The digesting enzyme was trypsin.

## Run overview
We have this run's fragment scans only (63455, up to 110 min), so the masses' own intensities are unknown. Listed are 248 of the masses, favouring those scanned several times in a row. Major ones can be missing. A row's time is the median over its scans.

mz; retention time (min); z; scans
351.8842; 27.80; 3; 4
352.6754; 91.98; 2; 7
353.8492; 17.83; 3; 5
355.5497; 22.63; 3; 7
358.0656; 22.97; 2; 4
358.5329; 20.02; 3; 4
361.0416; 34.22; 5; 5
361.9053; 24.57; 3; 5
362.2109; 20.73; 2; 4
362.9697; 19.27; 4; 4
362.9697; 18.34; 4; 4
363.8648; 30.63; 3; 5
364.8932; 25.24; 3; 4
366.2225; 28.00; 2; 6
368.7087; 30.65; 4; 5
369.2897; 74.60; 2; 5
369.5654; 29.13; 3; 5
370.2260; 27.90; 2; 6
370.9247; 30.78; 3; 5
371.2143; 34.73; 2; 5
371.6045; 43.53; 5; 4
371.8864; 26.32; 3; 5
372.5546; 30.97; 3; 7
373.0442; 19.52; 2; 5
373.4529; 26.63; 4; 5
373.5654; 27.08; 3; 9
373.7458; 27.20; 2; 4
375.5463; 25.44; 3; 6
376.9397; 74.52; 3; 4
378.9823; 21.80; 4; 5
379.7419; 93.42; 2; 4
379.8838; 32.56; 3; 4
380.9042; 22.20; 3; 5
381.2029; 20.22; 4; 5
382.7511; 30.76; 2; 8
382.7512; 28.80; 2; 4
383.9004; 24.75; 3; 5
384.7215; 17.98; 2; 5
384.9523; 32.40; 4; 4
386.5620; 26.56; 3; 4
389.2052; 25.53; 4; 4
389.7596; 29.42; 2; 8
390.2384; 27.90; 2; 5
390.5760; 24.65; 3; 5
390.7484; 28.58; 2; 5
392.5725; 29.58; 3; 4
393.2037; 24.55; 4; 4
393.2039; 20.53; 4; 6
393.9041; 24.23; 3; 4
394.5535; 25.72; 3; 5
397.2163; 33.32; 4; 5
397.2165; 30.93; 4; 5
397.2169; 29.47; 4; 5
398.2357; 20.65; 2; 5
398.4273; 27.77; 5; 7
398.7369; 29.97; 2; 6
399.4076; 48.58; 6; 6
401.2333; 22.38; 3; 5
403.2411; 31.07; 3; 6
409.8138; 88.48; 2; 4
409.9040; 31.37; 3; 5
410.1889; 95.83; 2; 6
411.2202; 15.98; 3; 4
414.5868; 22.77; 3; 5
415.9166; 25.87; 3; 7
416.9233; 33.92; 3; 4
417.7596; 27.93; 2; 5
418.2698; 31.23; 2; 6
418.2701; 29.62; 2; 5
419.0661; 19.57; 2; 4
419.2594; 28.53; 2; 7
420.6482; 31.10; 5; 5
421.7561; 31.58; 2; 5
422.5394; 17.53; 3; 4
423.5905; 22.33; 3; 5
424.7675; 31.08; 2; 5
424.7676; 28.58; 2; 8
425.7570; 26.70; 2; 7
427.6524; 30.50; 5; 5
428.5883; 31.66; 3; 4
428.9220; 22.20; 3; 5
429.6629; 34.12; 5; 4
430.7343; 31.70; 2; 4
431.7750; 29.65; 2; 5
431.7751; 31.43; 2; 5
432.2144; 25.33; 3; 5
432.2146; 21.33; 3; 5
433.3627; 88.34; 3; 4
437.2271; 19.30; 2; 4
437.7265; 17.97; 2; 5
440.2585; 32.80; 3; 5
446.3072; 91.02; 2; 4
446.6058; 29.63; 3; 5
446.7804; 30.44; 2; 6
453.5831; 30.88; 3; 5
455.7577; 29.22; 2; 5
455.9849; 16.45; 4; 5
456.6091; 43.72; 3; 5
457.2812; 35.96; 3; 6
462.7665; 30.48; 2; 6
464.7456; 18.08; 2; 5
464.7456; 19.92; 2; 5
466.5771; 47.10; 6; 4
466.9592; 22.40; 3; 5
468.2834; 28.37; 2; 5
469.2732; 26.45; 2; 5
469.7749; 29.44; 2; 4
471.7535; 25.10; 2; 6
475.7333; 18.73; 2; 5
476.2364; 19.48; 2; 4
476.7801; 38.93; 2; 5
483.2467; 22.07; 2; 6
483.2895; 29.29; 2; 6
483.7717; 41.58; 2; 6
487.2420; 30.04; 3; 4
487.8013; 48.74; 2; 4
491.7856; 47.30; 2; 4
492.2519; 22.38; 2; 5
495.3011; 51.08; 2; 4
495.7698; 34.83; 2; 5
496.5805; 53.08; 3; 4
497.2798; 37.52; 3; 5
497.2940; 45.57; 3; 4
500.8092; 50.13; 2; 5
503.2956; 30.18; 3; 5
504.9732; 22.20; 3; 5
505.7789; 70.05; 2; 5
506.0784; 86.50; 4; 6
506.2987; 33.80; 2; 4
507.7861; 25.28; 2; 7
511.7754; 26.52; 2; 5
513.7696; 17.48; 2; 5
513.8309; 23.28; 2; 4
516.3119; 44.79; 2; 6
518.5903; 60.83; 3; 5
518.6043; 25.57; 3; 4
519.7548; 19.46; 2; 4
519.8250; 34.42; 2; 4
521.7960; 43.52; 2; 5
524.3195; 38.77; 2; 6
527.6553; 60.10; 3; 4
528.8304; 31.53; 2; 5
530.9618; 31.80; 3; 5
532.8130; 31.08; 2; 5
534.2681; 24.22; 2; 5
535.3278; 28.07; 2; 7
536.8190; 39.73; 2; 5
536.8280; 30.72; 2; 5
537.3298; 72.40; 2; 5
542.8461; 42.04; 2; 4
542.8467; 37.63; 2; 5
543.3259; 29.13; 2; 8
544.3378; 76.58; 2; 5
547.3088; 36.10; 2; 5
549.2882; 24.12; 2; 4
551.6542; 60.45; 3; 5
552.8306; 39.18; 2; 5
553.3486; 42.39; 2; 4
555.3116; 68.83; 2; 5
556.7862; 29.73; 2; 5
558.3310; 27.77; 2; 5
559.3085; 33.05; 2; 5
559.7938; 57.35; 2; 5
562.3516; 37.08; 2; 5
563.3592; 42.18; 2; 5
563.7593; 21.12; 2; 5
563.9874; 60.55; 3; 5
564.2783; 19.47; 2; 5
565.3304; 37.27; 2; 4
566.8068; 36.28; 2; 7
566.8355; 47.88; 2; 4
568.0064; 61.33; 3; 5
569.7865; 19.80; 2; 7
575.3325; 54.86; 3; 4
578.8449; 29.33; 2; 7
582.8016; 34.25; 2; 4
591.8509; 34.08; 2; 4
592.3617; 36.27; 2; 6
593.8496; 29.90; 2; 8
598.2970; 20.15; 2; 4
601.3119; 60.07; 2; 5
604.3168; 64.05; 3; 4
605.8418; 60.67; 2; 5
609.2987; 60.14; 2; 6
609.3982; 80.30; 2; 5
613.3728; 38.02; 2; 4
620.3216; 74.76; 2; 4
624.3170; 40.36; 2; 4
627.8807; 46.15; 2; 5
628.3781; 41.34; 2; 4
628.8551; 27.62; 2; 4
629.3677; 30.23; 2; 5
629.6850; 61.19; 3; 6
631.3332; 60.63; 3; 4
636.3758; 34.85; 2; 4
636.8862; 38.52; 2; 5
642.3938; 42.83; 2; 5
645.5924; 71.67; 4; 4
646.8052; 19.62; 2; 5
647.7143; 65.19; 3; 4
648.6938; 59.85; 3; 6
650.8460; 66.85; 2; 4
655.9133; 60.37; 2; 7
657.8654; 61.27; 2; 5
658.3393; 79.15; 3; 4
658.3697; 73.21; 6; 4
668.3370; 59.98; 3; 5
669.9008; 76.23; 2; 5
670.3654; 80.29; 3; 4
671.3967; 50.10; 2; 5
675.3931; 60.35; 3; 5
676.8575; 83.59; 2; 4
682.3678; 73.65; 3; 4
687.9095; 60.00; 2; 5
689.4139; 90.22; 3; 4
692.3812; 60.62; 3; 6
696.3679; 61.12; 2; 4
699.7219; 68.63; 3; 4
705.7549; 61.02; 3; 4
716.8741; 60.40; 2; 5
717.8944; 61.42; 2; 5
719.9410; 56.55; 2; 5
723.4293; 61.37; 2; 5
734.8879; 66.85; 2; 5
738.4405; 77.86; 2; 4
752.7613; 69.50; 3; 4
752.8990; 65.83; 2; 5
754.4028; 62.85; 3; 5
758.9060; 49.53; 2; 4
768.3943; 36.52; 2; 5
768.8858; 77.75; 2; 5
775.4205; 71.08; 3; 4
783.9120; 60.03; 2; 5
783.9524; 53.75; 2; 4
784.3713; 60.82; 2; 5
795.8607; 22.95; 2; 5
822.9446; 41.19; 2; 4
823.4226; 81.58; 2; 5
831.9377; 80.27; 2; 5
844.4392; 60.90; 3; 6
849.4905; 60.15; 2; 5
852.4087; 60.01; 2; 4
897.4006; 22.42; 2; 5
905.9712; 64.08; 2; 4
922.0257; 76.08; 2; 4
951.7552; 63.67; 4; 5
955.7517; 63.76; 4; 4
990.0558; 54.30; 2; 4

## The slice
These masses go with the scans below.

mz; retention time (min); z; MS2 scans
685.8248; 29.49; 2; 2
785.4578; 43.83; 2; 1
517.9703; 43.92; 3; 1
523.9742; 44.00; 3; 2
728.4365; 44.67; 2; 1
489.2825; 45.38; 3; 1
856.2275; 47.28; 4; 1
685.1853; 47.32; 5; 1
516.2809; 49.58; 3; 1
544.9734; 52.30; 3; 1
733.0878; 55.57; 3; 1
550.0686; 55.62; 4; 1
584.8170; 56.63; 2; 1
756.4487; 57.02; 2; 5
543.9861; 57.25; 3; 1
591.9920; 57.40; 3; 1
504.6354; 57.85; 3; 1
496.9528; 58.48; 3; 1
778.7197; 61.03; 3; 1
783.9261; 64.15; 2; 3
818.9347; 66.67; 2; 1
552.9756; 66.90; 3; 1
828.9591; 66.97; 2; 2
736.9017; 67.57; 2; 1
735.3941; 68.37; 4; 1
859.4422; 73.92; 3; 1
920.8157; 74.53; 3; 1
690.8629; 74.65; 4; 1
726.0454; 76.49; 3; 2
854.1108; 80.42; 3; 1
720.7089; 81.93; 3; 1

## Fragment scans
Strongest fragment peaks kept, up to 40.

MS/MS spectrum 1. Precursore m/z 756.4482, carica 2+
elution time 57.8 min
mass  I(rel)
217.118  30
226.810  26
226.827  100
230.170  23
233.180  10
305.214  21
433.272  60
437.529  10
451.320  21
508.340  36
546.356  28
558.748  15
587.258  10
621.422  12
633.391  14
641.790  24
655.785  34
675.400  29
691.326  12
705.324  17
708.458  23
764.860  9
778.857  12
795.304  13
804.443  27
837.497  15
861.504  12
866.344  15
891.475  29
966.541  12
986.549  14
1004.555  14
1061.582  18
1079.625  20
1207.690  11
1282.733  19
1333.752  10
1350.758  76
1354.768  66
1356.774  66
Candidate: [TMTpro]-QLEESLGK[TMTpro]
Assignment confidence: very high, 99%
Fragment annotation: cleaved tag 305.214, b1 433.272, y1 451.320, y2 508.340, b2 546.356, y3 621.422, b3 675.400, y4 708.458, b4 804.443, y5 837.497, b5 891.475, y6 966.541, b6-18 986.549, b6 1004.555, b7 1061.582, y7 1079.625

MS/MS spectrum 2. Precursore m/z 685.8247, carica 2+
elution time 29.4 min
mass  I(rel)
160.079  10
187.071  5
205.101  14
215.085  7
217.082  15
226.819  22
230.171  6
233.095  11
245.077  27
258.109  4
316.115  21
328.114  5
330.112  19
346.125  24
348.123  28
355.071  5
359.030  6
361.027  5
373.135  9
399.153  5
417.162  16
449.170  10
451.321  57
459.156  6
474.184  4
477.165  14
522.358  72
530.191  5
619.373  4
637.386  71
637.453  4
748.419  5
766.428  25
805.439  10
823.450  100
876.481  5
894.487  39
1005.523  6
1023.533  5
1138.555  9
Candidate: MTDEAGEDAK[TMTpro]
Assignment confidence: very high, 99%
Fragment annotation: internal-GE 187.071, a2 205.101, b2-18 215.085, internal-TD 217.082, b2 233.095, internal-DE 245.077, internal-EAG 258.109, internal-DEA 316.115, internal-TDE-18 328.114, b3-18 330.112, internal-TDE 346.125, b3 348.123, internal-DEAG 373.135, internal-TDEA 417.162, a4 449.170, y1 451.321, b4-18 459.156, b4 477.165, y2 522.358, b5-18 530.191, y3-18 619.373, y3 637.386, y4-18 748.419, y4 766.428, y5-18 805.439, y5 823.450, y6-18 876.481, y6 894.487, y7-18 1005.523, y7 1023.533, y8 1138.555

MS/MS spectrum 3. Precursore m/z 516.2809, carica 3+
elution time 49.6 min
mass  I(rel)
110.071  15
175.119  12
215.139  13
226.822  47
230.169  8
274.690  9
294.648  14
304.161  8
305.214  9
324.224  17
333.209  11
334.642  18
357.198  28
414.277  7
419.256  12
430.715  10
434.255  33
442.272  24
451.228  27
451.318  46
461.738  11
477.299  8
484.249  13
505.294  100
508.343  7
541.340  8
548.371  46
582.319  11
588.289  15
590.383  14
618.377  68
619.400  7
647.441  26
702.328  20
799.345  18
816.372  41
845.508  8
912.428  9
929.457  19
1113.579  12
Candidate: [TMTpro]-EAIINNHFER
Assignment confidence: very high, 99%
Fragment annotation: immonium H 110.071, y1 175.119, y4^2+ 294.648, y2 304.161, cleaved tag 305.214, b1 434.255, y3 451.228, a2 477.299, b2 505.294, y4 588.289, a3 590.383, b3 618.377, y5 702.328, y6-17 799.345, y6 816.372, b5 845.508, y7-17 912.428, y7 929.457, y9 1113.579

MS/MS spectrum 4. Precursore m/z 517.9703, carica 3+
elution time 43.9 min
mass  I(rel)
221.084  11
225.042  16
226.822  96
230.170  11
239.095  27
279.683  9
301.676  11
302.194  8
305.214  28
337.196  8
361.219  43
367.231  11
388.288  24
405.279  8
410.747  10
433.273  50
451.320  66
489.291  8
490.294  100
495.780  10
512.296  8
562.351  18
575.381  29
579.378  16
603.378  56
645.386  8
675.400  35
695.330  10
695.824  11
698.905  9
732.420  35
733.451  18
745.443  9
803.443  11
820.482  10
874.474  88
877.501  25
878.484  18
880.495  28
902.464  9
Candidate: [TMTpro]-QGIESAT[Dehydrated]QK[TMTpro]
Assignment confidence: high, 85%
Fragment annotation: cleaved tag 305.214, y4^2+ 367.231, a1 405.279, y5^2+ 410.747, b1 433.273, y1 451.320, b2 490.294, prec-17^3+ 512.296, y2-17 562.351, a3 575.381, y2 579.378, b3 603.378, y3-17 645.386, b4 732.420, y4 733.451, y5 820.482

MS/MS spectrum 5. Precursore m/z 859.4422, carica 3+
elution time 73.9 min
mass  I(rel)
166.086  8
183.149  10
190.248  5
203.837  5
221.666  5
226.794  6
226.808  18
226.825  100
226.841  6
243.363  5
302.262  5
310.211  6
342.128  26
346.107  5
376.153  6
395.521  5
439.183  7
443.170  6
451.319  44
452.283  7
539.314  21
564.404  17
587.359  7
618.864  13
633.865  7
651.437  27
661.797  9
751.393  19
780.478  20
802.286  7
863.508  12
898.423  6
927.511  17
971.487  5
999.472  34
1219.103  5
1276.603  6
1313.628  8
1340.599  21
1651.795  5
Candidate: [TMTpro]-FSPDM[Oxidation]TPEDPIVM[Oxidation]ESIK[TMTpro]
Assignment confidence: very high, 99%
Fragment annotation: internal-PIV 310.211, internal-PED 342.128, internal-VM[Oxidation]E 376.153, internal-PEDP 439.183, y1 451.319, b1 452.283, b2 539.314, y2 564.404, y8^2+ 618.864, y3 651.437, b4 751.393, y4 780.478, b5 898.423, y5 927.511, a6 971.487, b6 999.472, b9-64 1276.603, b9 1340.599

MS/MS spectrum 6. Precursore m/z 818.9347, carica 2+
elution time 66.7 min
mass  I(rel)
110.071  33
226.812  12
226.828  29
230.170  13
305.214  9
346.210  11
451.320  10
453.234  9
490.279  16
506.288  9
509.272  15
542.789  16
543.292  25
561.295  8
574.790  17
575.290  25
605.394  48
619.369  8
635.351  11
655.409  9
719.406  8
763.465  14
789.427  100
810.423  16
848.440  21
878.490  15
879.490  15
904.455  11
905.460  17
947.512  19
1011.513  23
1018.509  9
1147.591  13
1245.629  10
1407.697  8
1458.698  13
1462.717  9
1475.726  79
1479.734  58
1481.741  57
Candidate: [TMTpro]-SNLNDGIELMAR
Assignment confidence: very high, 99%
Fragment annotation: cleaved tag 305.214, y4 490.279, b2 506.288, b3 619.369, y7 789.427, prec-17^2+ 810.423, b5 848.440, y8 904.455, b6 905.460, y9 1018.509, b8 1147.591, y11 1245.629

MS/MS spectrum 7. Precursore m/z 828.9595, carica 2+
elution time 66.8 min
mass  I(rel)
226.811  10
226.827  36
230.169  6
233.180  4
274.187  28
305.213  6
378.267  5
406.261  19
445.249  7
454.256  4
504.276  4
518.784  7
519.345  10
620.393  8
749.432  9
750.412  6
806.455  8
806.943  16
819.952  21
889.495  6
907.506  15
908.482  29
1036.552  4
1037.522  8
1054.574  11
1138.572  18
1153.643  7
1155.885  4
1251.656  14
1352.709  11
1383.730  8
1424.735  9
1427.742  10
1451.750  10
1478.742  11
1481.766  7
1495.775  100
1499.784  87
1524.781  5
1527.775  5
Candidate: [TMTpro]-TLTEGTFVTEVR
Assignment confidence: very high, 99%
Fragment annotation: y2 274.187, cleaved tag 305.213, a1 378.267, b1 406.261, y4 504.276, b2 519.345, b3 620.393, b4 749.432, y6 750.412, b5 806.455, prec-18^2+ 819.952, b6-18 889.495, b6 907.506, y8 908.482, b7-18 1036.552, y9 1037.522, b7 1054.574, y10 1138.572, b8 1153.643, y11 1251.656, b10 1383.730

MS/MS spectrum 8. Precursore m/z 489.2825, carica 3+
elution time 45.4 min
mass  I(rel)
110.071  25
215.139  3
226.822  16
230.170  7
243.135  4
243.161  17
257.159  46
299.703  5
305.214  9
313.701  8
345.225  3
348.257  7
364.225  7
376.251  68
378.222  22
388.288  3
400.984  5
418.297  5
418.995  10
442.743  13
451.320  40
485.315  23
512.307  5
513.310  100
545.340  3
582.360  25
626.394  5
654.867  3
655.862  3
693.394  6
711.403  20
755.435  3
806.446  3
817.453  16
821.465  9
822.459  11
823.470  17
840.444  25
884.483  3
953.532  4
Candidate: [TMTpro]-AHIEEMK[TMTpro]
Assignment confidence: very high, 99%
Fragment annotation: immonium H 110.071, internal-IE-28 215.139, internal-IE 243.135, b2^2+ 257.159, cleaved tag 305.214, b3^2+ 313.701, a1 348.257, b1 376.251, b4^2+ 378.222, b5^2+ 442.743, y1 451.320, a2 485.315, b2 513.310, y2 582.360, b3 626.394, y3-18 693.394, y3 711.403, b4 755.435, y4 840.444, b5 884.483, y5 953.532

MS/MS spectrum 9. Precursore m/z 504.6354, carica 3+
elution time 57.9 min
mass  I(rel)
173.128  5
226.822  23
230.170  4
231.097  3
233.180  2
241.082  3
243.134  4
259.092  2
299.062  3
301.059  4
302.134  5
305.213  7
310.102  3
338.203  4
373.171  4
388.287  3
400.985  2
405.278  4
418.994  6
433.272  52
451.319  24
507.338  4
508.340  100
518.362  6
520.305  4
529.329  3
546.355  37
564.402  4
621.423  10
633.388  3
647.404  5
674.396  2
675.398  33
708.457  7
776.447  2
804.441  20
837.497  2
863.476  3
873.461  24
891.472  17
Same neutral mass as scan 1, in a different charge state and at about the same time. The peaks in common include scan 1's b3, b4, b5, y1, y2, y3, y4 and y5.
Candidate: [TMTpro]-QLEESLGK[TMTpro]
Assignment confidence: very high, 99%
Fragment annotation: internal-EE-28 231.097, internal-EE-18 241.082, internal-LE 243.134, internal-EE 259.092, cleaved tag 305.213, a1 405.278, b1 433.272, y1 451.319, y2 508.340, a2 518.362, b2-17 529.329, b2 546.355, y3 621.423, a3 647.404, b3 675.398, y4 708.457, a4 776.447, b4 804.441, y5 837.497, a5 863.476, b5-18 873.461, b5 891.472

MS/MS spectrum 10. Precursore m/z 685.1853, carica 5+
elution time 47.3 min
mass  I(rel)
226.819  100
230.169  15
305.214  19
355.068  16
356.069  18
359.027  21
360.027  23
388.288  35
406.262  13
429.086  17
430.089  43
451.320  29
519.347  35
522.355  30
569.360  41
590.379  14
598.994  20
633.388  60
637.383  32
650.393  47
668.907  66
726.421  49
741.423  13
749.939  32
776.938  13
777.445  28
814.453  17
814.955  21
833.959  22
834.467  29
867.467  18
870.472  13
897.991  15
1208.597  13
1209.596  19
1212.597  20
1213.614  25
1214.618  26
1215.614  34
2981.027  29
Candidate: [TMTpro]-TIADK[TMTpro]QADTNQEQAK[TMTpro]TEDAK[TMTpro]
Assignment confidence: very high, 99%
Fragment annotation: cleaved tag 305.214, b1 406.262, y1 451.320, b2 519.347, y2 522.355, b5^2+ 569.360, b3 590.379, b6^2+ 633.388, y3 637.383, y6^2+ 650.393, b7^2+ 668.907, b8^2+ 726.421, y8-17^2+ 741.423, y8^2+ 749.939, b9^2+ 776.938, y9^2+ 814.453, y9^2+ isotope 814.955, b10^2+ 833.959, b10^2+ isotope 834.467, y5 867.467, b11^2+ 897.991

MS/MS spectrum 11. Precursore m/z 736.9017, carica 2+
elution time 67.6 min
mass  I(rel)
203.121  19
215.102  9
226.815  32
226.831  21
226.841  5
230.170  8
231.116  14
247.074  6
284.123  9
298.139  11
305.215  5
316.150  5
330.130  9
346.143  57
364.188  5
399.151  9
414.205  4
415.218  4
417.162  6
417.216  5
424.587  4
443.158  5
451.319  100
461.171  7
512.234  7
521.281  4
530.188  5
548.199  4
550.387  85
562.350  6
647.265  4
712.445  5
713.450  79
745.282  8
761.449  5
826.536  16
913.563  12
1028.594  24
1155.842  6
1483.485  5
Candidate: VMDVDSLYVK[TMTpro]
Assignment confidence: very high, 99%
Fragment annotation: a2 203.121, internal-DV 215.102, b2 231.116, internal-MD 247.074, internal-DSL-18 298.139, cleaved tag 305.215, internal-DSL 316.150, internal-DVD 330.130, b3 346.143, internal-SLY 364.188, internal-VDSL 415.218, internal-DVDS 417.162, y1 451.319, internal-MDVD 461.171, y2 550.387, b6 647.265, y3 713.450, y4 826.536, y5 913.563, y6 1028.594

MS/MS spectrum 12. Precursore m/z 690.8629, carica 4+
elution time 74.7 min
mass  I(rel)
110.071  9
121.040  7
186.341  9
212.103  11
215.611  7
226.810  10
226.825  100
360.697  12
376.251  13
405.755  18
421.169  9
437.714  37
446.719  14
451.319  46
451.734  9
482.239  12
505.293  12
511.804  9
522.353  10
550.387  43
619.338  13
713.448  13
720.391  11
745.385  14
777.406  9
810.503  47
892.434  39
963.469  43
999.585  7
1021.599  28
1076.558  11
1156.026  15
Candidate: [TMTpro]-AEGGTGDAISGFEGSVPNPYVK[TMTpro]
Assignment confidence: very high, 99%
Fragment annotation: internal-PN 212.103, b1 376.251, y4^2+ 405.755, internal-SGFE 421.169, y1 451.319, b2 505.293, y2 550.387, b4 619.338, y3 713.448, b5 720.391, b6 777.406, y4 810.503, b7 892.434, b8 963.469, y6 1021.599, b9 1076.558

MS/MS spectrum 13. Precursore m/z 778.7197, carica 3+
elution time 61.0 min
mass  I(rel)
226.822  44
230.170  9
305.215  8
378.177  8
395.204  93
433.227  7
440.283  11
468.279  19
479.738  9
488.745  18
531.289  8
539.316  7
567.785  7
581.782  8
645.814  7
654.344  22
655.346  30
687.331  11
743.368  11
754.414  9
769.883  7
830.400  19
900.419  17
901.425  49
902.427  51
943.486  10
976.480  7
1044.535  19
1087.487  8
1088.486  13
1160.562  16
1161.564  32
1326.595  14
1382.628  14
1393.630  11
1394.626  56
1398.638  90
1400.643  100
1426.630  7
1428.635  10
Candidate: [TMTpro]-FHDGSQWQTISPDNEIR
Assignment confidence: high, 90%
Fragment annotation: cleaved tag 305.215, b6-18^2+ 479.738, b6^2+ 488.745, y4 531.289, b7^2+ 581.782, b8^2+ 645.814, b9-18^2+ 687.331, y6 743.368, y7 830.400, b13^2+ 902.427, y8 943.486, b6 976.480, y9 1044.535

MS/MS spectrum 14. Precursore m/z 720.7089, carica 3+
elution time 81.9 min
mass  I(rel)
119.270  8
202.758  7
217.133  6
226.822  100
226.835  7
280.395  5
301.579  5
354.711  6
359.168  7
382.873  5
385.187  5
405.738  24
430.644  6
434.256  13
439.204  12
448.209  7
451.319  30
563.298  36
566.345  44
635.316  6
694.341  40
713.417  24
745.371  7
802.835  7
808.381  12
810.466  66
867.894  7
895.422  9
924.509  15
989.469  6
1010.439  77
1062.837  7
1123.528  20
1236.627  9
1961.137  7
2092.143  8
Candidate: [TMTpro]-EEMNSDLLNPFDK[TMTpro]
Assignment confidence: very high, 99%
Fragment annotation: internal-NPF 359.168, y4^2+ 405.738, b1 434.256, y1 451.319, b2 563.298, y2 566.345, b3 694.341, y3 713.417, b4 808.381, y4 810.466, b5 895.422, y5 924.509, b6 1010.439, b7 1123.528

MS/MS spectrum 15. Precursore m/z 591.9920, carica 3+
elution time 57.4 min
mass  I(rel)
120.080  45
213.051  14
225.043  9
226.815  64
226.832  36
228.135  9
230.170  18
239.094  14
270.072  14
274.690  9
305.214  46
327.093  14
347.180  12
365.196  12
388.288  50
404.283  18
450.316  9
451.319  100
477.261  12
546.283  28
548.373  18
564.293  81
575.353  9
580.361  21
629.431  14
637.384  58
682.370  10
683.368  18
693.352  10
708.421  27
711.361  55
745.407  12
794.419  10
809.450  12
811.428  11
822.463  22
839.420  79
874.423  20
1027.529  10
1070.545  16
Candidate: [TMTpro]-N[Deamidated]GSFQINAGEK[TMTpro]
Assignment confidence: high, 95%
Fragment annotation: immonium F 120.080, internal-IN 228.135, cleaved tag 305.214, y1 451.319, b2 477.261, b3-18 546.283, b3 564.293, y2 580.361, y3 637.384, a4 683.368, b4-18 693.352, y4 708.421, b4 711.361, a5 811.428, y5 822.463, b5 839.420

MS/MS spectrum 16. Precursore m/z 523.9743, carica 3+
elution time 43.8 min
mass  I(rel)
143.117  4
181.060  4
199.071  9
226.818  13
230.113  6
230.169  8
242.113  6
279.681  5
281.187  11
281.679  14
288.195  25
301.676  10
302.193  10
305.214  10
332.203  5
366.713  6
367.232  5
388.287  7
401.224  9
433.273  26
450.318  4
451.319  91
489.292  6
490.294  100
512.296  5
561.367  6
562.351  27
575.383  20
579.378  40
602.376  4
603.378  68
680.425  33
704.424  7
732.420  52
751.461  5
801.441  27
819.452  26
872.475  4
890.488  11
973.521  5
Against scan 4, the neutral mass is about 18.01 Da heavier. Shared peaks include that scan's b1, b2, b3, b4, y1 and y2. Moved by the same mass: scan 4's y4 to 751.461.
Candidate: [TMTpro]-QGIESATQK[TMTpro]
Assignment confidence: very high, 99%
Fragment annotation: internal-TQ 230.113, y2-17^2+ 281.679, cleaved tag 305.214, y3-17^2+ 332.203, y4-18^2+ 367.232, b1 433.273, y1 451.319, b2 490.294, y2-18 561.367, y2-17 562.351, a3 575.383, y2 579.378, b3 603.378, y3 680.425, a4 704.424, b4 732.420, y4 751.461, b5-18 801.441, b5 819.452, b6-18 872.475, b6 890.488, b7-18 973.521

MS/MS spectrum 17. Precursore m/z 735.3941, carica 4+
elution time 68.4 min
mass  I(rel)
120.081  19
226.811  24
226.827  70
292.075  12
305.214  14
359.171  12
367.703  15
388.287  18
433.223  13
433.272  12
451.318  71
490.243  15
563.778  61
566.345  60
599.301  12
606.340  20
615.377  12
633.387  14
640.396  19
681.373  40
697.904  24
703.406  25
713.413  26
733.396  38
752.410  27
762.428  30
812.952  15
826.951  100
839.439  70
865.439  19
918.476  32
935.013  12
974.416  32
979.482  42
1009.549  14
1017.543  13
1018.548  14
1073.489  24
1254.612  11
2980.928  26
Candidate: [TMTpro]-GAVTVDK[TMTpro]DEEPFNTNFDK[TMTpro]
Assignment confidence: very high, 99%
Fragment annotation: immonium F 120.081, cleaved tag 305.214, internal-PFN 359.171, b2 433.272, y1 451.318, y2 566.345, b4-18 615.377, b4 633.387, b7^2+ 640.396, b8^2+ 697.904, y3 713.413, b9^2+ 762.428, b10^2+ 826.951
Apparently also in the isolation window: [TMTpro]-TAEQMNFAGLSADDK[TMTpro] (3+, m/z 736.05): b3 606.340, y3 681.373, y4 752.410, y5 839.439, b5 865.439, b6 979.482, y7 1009.549, b9 1254.612

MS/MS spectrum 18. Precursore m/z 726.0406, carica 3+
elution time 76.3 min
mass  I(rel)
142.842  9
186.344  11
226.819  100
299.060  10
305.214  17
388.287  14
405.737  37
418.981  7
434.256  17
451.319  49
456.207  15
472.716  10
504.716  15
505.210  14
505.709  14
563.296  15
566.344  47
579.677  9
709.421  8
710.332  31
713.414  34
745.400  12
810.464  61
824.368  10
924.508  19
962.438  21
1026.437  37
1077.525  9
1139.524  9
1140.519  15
Compared with scan 14, the neutral mass is about 16.00 Da heavier. Recurring here: that scan's b1, b2, y1, y2, y3, y4, y4^2+ and y5. Shifted by that mass: scan 14's b3 to 710.332, b4 to 824.368, b6 to 1026.437, b7 to 1139.524.
Candidate: [TMTpro]-EEM[Oxidation]NSDLLNPFDK[TMTpro]
Assignment confidence: very high, 99%
Fragment annotation: cleaved tag 305.214, y4^2+ 405.737, b1 434.256, y1 451.319, b2 563.296, y2 566.344, b3 710.332, y3 713.414, y4 810.464, b4 824.368, y5 924.508, b6-64 962.438, b6 1026.437, b7 1139.524

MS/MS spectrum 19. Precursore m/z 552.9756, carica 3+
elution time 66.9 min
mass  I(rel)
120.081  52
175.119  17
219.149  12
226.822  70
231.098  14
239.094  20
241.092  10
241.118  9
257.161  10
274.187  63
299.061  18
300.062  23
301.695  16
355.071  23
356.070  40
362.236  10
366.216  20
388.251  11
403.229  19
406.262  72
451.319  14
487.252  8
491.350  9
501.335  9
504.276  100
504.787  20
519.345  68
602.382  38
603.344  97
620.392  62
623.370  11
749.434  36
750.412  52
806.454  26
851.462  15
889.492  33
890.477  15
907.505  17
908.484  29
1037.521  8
The same neutral mass as scan 7, in a different charge state and at about the same time. The peaks in common include that scan's b4, b5, b6, y2, y4, y6, y8 and y9.
Candidate: [TMTpro]-TLTEGTFVTEVR
Assignment confidence: very high, 99%
Fragment annotation: immonium F 120.081, y1 175.119, internal-TE 231.098, y2-17 257.161, y2 274.187, y3 403.229, b1 406.262, y4-17 487.252, a2 491.350, b2-18 501.335, y4 504.276, b2 519.345, b3-18 602.382, y5 603.344, b3 620.392, b4 749.434, y6 750.412, b5 806.454, y7 851.462, b6-18 889.492, y8-18 890.477, b6 907.505, y8 908.484, y9 1037.521

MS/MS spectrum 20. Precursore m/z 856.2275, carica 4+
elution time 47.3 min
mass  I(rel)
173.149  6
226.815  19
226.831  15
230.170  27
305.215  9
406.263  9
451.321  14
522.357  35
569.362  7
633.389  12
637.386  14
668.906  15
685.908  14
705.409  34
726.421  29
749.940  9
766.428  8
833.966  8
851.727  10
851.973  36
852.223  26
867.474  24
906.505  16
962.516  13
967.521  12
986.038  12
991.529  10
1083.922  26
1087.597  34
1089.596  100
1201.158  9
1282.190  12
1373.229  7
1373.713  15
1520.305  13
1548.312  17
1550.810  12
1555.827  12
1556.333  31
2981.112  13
The same neutral mass as scan 10, at another charge and at about the same time. Shared peaks include scan 10's b7^2+, b8^2+, b10^2+, y1, y2, y3, y5 and y8^2+.
Candidate: [TMTpro]-TIADK[TMTpro]QADTNQEQAK[TMTpro]TEDAK[TMTpro]
Assignment confidence: very high, 99%
Fragment annotation: cleaved tag 305.215, b1 406.263, y1 451.321, y2 522.357, b5^2+ 569.362, b6^2+ 633.389, y3 637.386, b7^2+ 668.906, y7^2+ 685.908, b4 705.409, b8^2+ 726.421, y8^2+ 749.940, y4 766.428, b10^2+ 833.966, prec-18^4+ 851.727, prec-17^4+ 851.973, prec-17^4+ isotope 852.223, y5 867.474, y16^3+ 906.505, b12^2+ 962.516, b18^3+ 967.521, y12^2+ 986.038

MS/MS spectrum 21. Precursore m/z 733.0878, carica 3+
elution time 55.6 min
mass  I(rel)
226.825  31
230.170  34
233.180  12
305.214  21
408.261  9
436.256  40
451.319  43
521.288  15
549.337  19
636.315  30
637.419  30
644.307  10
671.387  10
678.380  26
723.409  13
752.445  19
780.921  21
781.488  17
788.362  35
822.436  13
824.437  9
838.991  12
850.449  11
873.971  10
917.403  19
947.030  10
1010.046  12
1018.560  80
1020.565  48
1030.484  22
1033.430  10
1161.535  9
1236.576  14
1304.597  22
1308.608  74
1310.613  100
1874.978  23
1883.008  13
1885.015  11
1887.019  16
Candidate: [TMTpro]-TDDLTYK[TMTpro]DSVK[TMTpro]
Assignment confidence: very high, 99%
Fragment annotation: cleaved tag 305.214, y1 451.319, b2 521.288, b3 636.315, y3 637.419, b7^2+ 723.409, y4 752.445, b8^2+ 780.921, b9^2+ 824.437, y9^2+ 838.991, b5 850.449, b10^2+ 873.971

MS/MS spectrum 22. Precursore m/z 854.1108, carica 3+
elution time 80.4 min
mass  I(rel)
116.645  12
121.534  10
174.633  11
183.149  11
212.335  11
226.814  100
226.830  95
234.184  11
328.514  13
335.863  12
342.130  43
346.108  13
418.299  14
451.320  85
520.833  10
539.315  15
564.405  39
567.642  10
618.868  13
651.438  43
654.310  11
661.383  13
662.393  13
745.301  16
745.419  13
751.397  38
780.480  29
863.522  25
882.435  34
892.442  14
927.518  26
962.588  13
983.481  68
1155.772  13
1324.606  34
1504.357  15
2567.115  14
Relative to scan 5, the neutral mass is about 15.99 Da lighter. Recurring here: that scan's b2, b4, y1, y2, y3, y4, y5 and y8^2+. Shifted by that mass: scan 5's b5 to 882.435, b6 to 983.481, b9 to 1324.606.
Candidate: [TMTpro]-FSPDMTPEDPIVM[Oxidation]ESIK[TMTpro]
Assignment confidence: very high, 99%
Fragment annotation: internal-PED 342.130, y1 451.320, b2 539.315, y2 564.405, y8^2+ 618.868, y3 651.438, b4 751.397, y4 780.480, y5-64 863.522, b5 882.435, y5 927.518, y6-64 962.588, b6 983.481, b9 1324.606

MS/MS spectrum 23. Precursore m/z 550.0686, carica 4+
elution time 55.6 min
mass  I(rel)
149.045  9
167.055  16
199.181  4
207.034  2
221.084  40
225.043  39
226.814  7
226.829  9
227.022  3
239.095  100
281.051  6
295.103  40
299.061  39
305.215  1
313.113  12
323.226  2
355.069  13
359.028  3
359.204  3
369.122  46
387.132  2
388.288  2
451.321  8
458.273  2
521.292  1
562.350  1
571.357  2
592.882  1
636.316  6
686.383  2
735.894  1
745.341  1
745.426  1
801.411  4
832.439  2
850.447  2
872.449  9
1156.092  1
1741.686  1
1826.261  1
The same neutral mass as scan 21, at another charge and at about the same time. The peaks in common include that scan's b2, b3, b5 and y1.
Candidate: [TMTpro]-TDDLTYK[TMTpro]DSVK[TMTpro]
Assignment confidence: high, 90%
Fragment annotation: cleaved tag 305.215, y1 451.321, b2 521.292, y5^2+ 592.882, b3 636.316, b5-18 832.439, b5 850.447

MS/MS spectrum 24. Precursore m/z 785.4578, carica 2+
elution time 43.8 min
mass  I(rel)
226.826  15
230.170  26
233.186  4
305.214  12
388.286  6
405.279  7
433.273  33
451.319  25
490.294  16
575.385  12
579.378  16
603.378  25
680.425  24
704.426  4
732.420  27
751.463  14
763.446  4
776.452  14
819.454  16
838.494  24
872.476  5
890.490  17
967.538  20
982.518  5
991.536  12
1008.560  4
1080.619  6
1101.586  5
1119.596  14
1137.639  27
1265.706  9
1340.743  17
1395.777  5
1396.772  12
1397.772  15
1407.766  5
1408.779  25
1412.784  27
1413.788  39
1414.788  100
Same neutral mass as scan 16, in a different charge state and at about the same time. Shared peaks include that scan's b3, b4, b5, b6, y1, y2, y3 and y4.
Candidate: [TMTpro]-QGIESATQK[TMTpro]
Assignment confidence: very high, 99%
Fragment annotation: cleaved tag 305.214, a1 405.279, b1 433.273, y1 451.319, b2 490.294, a3 575.385, y2 579.378, b3 603.378, y3 680.425, a4 704.426, b4 732.420, y4 751.463, prec-18^2+ 776.452, b5 819.454, y5 838.494, b6-18 872.476, b6 890.490, y6 967.538, b7 991.536, y7 1080.619, b8-18 1101.586, b8 1119.596, y8 1137.639

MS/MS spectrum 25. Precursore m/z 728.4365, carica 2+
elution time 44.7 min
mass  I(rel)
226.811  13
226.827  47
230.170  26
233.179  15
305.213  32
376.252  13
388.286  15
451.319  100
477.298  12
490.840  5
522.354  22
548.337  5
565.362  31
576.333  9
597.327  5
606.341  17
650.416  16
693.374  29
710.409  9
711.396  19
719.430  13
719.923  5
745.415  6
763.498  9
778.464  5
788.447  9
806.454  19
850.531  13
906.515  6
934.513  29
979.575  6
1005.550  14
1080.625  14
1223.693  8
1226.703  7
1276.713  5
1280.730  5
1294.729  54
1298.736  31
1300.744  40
Candidate: [TMTpro]-ATESIQAK[TMTpro]
Assignment confidence: very high, 99%
Fragment annotation: cleaved tag 305.213, b1 376.252, y1 451.319, b2 477.298, y2 522.354, b3 606.341, y3 650.416, b4 693.374, prec-18^2+ 719.430, prec-17^2+ 719.923, y4 763.498, a5 778.464, b5-18 788.447, b5 806.454, y5 850.531, a6 906.515, b6 934.513, y6 979.575, b7 1005.550, y7 1080.625

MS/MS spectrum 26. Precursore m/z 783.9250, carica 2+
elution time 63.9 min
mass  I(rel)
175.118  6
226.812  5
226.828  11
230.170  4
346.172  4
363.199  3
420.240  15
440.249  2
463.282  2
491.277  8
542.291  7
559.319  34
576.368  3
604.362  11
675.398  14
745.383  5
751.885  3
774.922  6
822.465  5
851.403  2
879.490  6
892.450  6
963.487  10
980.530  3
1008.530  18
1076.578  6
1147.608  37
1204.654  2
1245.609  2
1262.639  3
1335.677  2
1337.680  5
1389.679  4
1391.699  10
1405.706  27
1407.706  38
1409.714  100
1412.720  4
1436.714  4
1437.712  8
Candidate: [TMTpro]-DALAFGEPVSTR
Assignment confidence: very high, 99%
Fragment annotation: y1 175.118, y3-17 346.172, y3 363.199, b1 420.240, a2 463.282, b2 491.277, y5-17 542.291, y5 559.319, a3 576.368, b3 604.362, b4 675.398, y7 745.383, prec-18^2+ 774.922, b5 822.465, b6 879.490, y8 892.450, y9 963.487, a7 980.530, b7 1008.530, y10 1076.578, y11 1147.608, b9 1204.654

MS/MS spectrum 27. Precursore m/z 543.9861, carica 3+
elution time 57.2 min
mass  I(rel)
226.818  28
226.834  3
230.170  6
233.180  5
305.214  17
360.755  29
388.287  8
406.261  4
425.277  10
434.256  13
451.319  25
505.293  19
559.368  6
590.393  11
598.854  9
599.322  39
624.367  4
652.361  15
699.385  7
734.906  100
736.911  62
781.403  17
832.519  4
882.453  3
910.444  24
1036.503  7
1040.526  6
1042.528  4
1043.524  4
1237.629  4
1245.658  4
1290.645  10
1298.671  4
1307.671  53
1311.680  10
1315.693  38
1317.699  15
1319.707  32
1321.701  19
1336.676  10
Candidate: [TMTpro]-EAFEELRK[TMTpro]
Assignment confidence: very high, 99%
Fragment annotation: cleaved tag 305.214, y3^2+ 360.755, a1 406.261, y4^2+ 425.277, b1 434.256, y1 451.319, b2 505.293, y2-17 590.393, y7^2+ 598.854, a3 624.367, b3 652.361, b4 781.403, y4-17 832.519, a5 882.453, b5 910.444

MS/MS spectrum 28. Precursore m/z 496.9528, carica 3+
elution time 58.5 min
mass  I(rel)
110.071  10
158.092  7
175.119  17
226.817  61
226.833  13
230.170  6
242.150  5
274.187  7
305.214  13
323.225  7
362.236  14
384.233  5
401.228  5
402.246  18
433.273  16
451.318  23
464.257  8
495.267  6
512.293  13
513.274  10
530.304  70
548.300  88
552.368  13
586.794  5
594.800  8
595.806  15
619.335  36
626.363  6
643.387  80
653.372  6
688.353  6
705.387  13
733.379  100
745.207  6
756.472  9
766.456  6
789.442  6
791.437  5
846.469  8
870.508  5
Candidate: [TMTpro]-GADANILQQVR
Assignment confidence: very high, 99%
Fragment annotation: y1-17 158.092, y1 175.119, internal-LQ 242.150, y2 274.187, cleaved tag 305.214, b1 362.236, y3-18 384.233, y3 402.246, b2 433.273, y4-18 512.293, y4-17 513.274, y4 530.304, b3 548.300, b4 619.335, y5-17 626.363, y5 643.387, a5 705.387, b5 733.379, y6 756.472, b6 846.469, y7 870.508

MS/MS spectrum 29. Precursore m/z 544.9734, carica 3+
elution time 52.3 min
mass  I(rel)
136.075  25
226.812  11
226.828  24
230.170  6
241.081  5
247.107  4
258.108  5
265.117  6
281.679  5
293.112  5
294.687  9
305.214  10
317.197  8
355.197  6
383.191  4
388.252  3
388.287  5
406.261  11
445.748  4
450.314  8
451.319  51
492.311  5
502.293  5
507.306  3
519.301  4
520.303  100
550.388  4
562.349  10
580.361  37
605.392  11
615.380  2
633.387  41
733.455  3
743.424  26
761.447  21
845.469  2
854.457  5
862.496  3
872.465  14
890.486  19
Candidate: [TMTpro]-TNLQEYEK[TMTpro]
Assignment confidence: very high, 99%
Fragment annotation: immonium Y 136.075, internal-QE 258.108, internal-EY-28 265.117, y2-18^2+ 281.679, internal-EY 293.112, cleaved tag 305.214, b1 406.261, y1 451.319, a2 492.311, b2-18 502.293, b2 520.303, y2-18 562.349, y2 580.361, a3 605.392, b3-18 615.380, b3 633.387, a4 733.455, y3 743.424, b4 761.447, y4-18 854.457, a5 862.496, y4 872.465, b5 890.486

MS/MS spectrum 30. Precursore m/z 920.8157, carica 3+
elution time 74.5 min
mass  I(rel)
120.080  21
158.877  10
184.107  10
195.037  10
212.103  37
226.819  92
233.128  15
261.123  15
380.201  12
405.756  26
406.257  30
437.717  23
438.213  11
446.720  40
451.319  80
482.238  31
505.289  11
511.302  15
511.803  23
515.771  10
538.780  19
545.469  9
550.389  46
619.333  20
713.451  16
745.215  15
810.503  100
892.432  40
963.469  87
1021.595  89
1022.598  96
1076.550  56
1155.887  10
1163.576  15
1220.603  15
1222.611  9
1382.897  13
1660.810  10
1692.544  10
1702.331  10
The same neutral mass as scan 12, in a different charge state and at about the same time. The peaks in common include that scan's b8, b9, y1, y2, y3, y4, y4^2+ and y6.
Candidate: [TMTpro]-AEGGTGDAISGFEGSVPNPYVK[TMTpro]
Assignment confidence: very high, 99%
Fragment annotation: immonium F 120.080, internal-PN-28 184.107, internal-PN 212.103, internal-PY-28 233.128, internal-PY 261.123, y4^2+ 405.756, y1 451.319, b2 505.289, y6^2+ 511.302, y2 550.389, b4 619.333, y3 713.451, y4 810.503, b7 892.432, b8 963.469, y6 1021.595, y6 isotope 1022.598, b9 1076.550, b10 1163.576, b11 1220.603

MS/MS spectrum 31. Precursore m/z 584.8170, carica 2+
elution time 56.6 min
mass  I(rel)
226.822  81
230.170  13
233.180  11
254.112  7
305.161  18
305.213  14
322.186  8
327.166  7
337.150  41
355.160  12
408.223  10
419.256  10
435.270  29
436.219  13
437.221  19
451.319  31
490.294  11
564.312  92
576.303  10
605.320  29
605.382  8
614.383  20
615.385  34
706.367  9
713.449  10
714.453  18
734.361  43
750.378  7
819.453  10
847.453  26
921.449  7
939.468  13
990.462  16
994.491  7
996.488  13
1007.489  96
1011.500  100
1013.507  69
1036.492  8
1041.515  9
Candidate: [TMTpro]-NADELFR
Assignment confidence: very high, 98%
Fragment annotation: y2-17 305.161, cleaved tag 305.213, y2 322.186, b1 419.256, y3 435.270, b2 490.294, y4 564.312, prec-17^2+ 576.303, b3 605.320, a4 706.367, b4 734.361, y6 750.378, a5 819.453, b5 847.453

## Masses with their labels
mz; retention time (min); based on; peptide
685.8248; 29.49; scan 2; MTDEAGEDAK[TMTpro]
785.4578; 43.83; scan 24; [TMTpro]-QGIESATQK[TMTpro]
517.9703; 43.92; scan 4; [TMTpro]-QGIESAT[Dehydrated]QK[TMTpro]
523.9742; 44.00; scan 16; [TMTpro]-QGIESATQK[TMTpro]
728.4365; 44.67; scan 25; [TMTpro]-ATESIQAK[TMTpro]
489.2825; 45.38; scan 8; [TMTpro]-AHIEEMK[TMTpro]
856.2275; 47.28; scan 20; [TMTpro]-TIADK[TMTpro]QADTNQEQAK[TMTpro]TEDAK[TMTpro]
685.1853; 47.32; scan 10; [TMTpro]-TIADK[TMTpro]QADTNQEQAK[TMTpro]TEDAK[TMTpro]
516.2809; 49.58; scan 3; [TMTpro]-EAIINNHFER
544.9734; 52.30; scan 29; [TMTpro]-TNLQEYEK[TMTpro]
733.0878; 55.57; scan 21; [TMTpro]-TDDLTYK[TMTpro]DSVK[TMTpro]
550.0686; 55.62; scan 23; [TMTpro]-TDDLTYK[TMTpro]DSVK[TMTpro]
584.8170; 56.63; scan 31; [TMTpro]-NADELFR
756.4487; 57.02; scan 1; [TMTpro]-QLEESLGK[TMTpro]
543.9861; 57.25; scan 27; [TMTpro]-EAFEELRK[TMTpro]
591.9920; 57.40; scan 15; [TMTpro]-N[Deamidated]GSFQINAGEK[TMTpro]
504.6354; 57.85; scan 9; [TMTpro]-QLEESLGK[TMTpro]
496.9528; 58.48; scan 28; [TMTpro]-GADANILQQVR
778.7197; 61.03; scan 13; [TMTpro]-FHDGSQWQTISPDNEIR
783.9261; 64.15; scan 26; [TMTpro]-DALAFGEPVSTR
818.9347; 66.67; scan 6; [TMTpro]-SNLNDGIELMAR
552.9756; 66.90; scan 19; [TMTpro]-TLTEGTFVTEVR
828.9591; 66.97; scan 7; [TMTpro]-TLTEGTFVTEVR
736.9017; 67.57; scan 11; VMDVDSLYVK[TMTpro]
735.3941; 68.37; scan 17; [TMTpro]-GAVTVDK[TMTpro]DEEPFNTNFDK[TMTpro]
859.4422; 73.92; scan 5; [TMTpro]-FSPDM[Oxidation]TPEDPIVM[Oxidation]ESIK[TMTpro]
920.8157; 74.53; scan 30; [TMTpro]-AEGGTGDAISGFEGSVPNPYVK[TMTpro]
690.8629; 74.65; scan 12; [TMTpro]-AEGGTGDAISGFEGSVPNPYVK[TMTpro]
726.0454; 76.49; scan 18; [TMTpro]-EEM[Oxidation]NSDLLNPFDK[TMTpro]
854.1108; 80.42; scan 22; [TMTpro]-FSPDMTPEDPIVM[Oxidation]ESIK[TMTpro]
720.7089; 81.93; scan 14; [TMTpro]-EEMNSDLLNPFDK[TMTpro]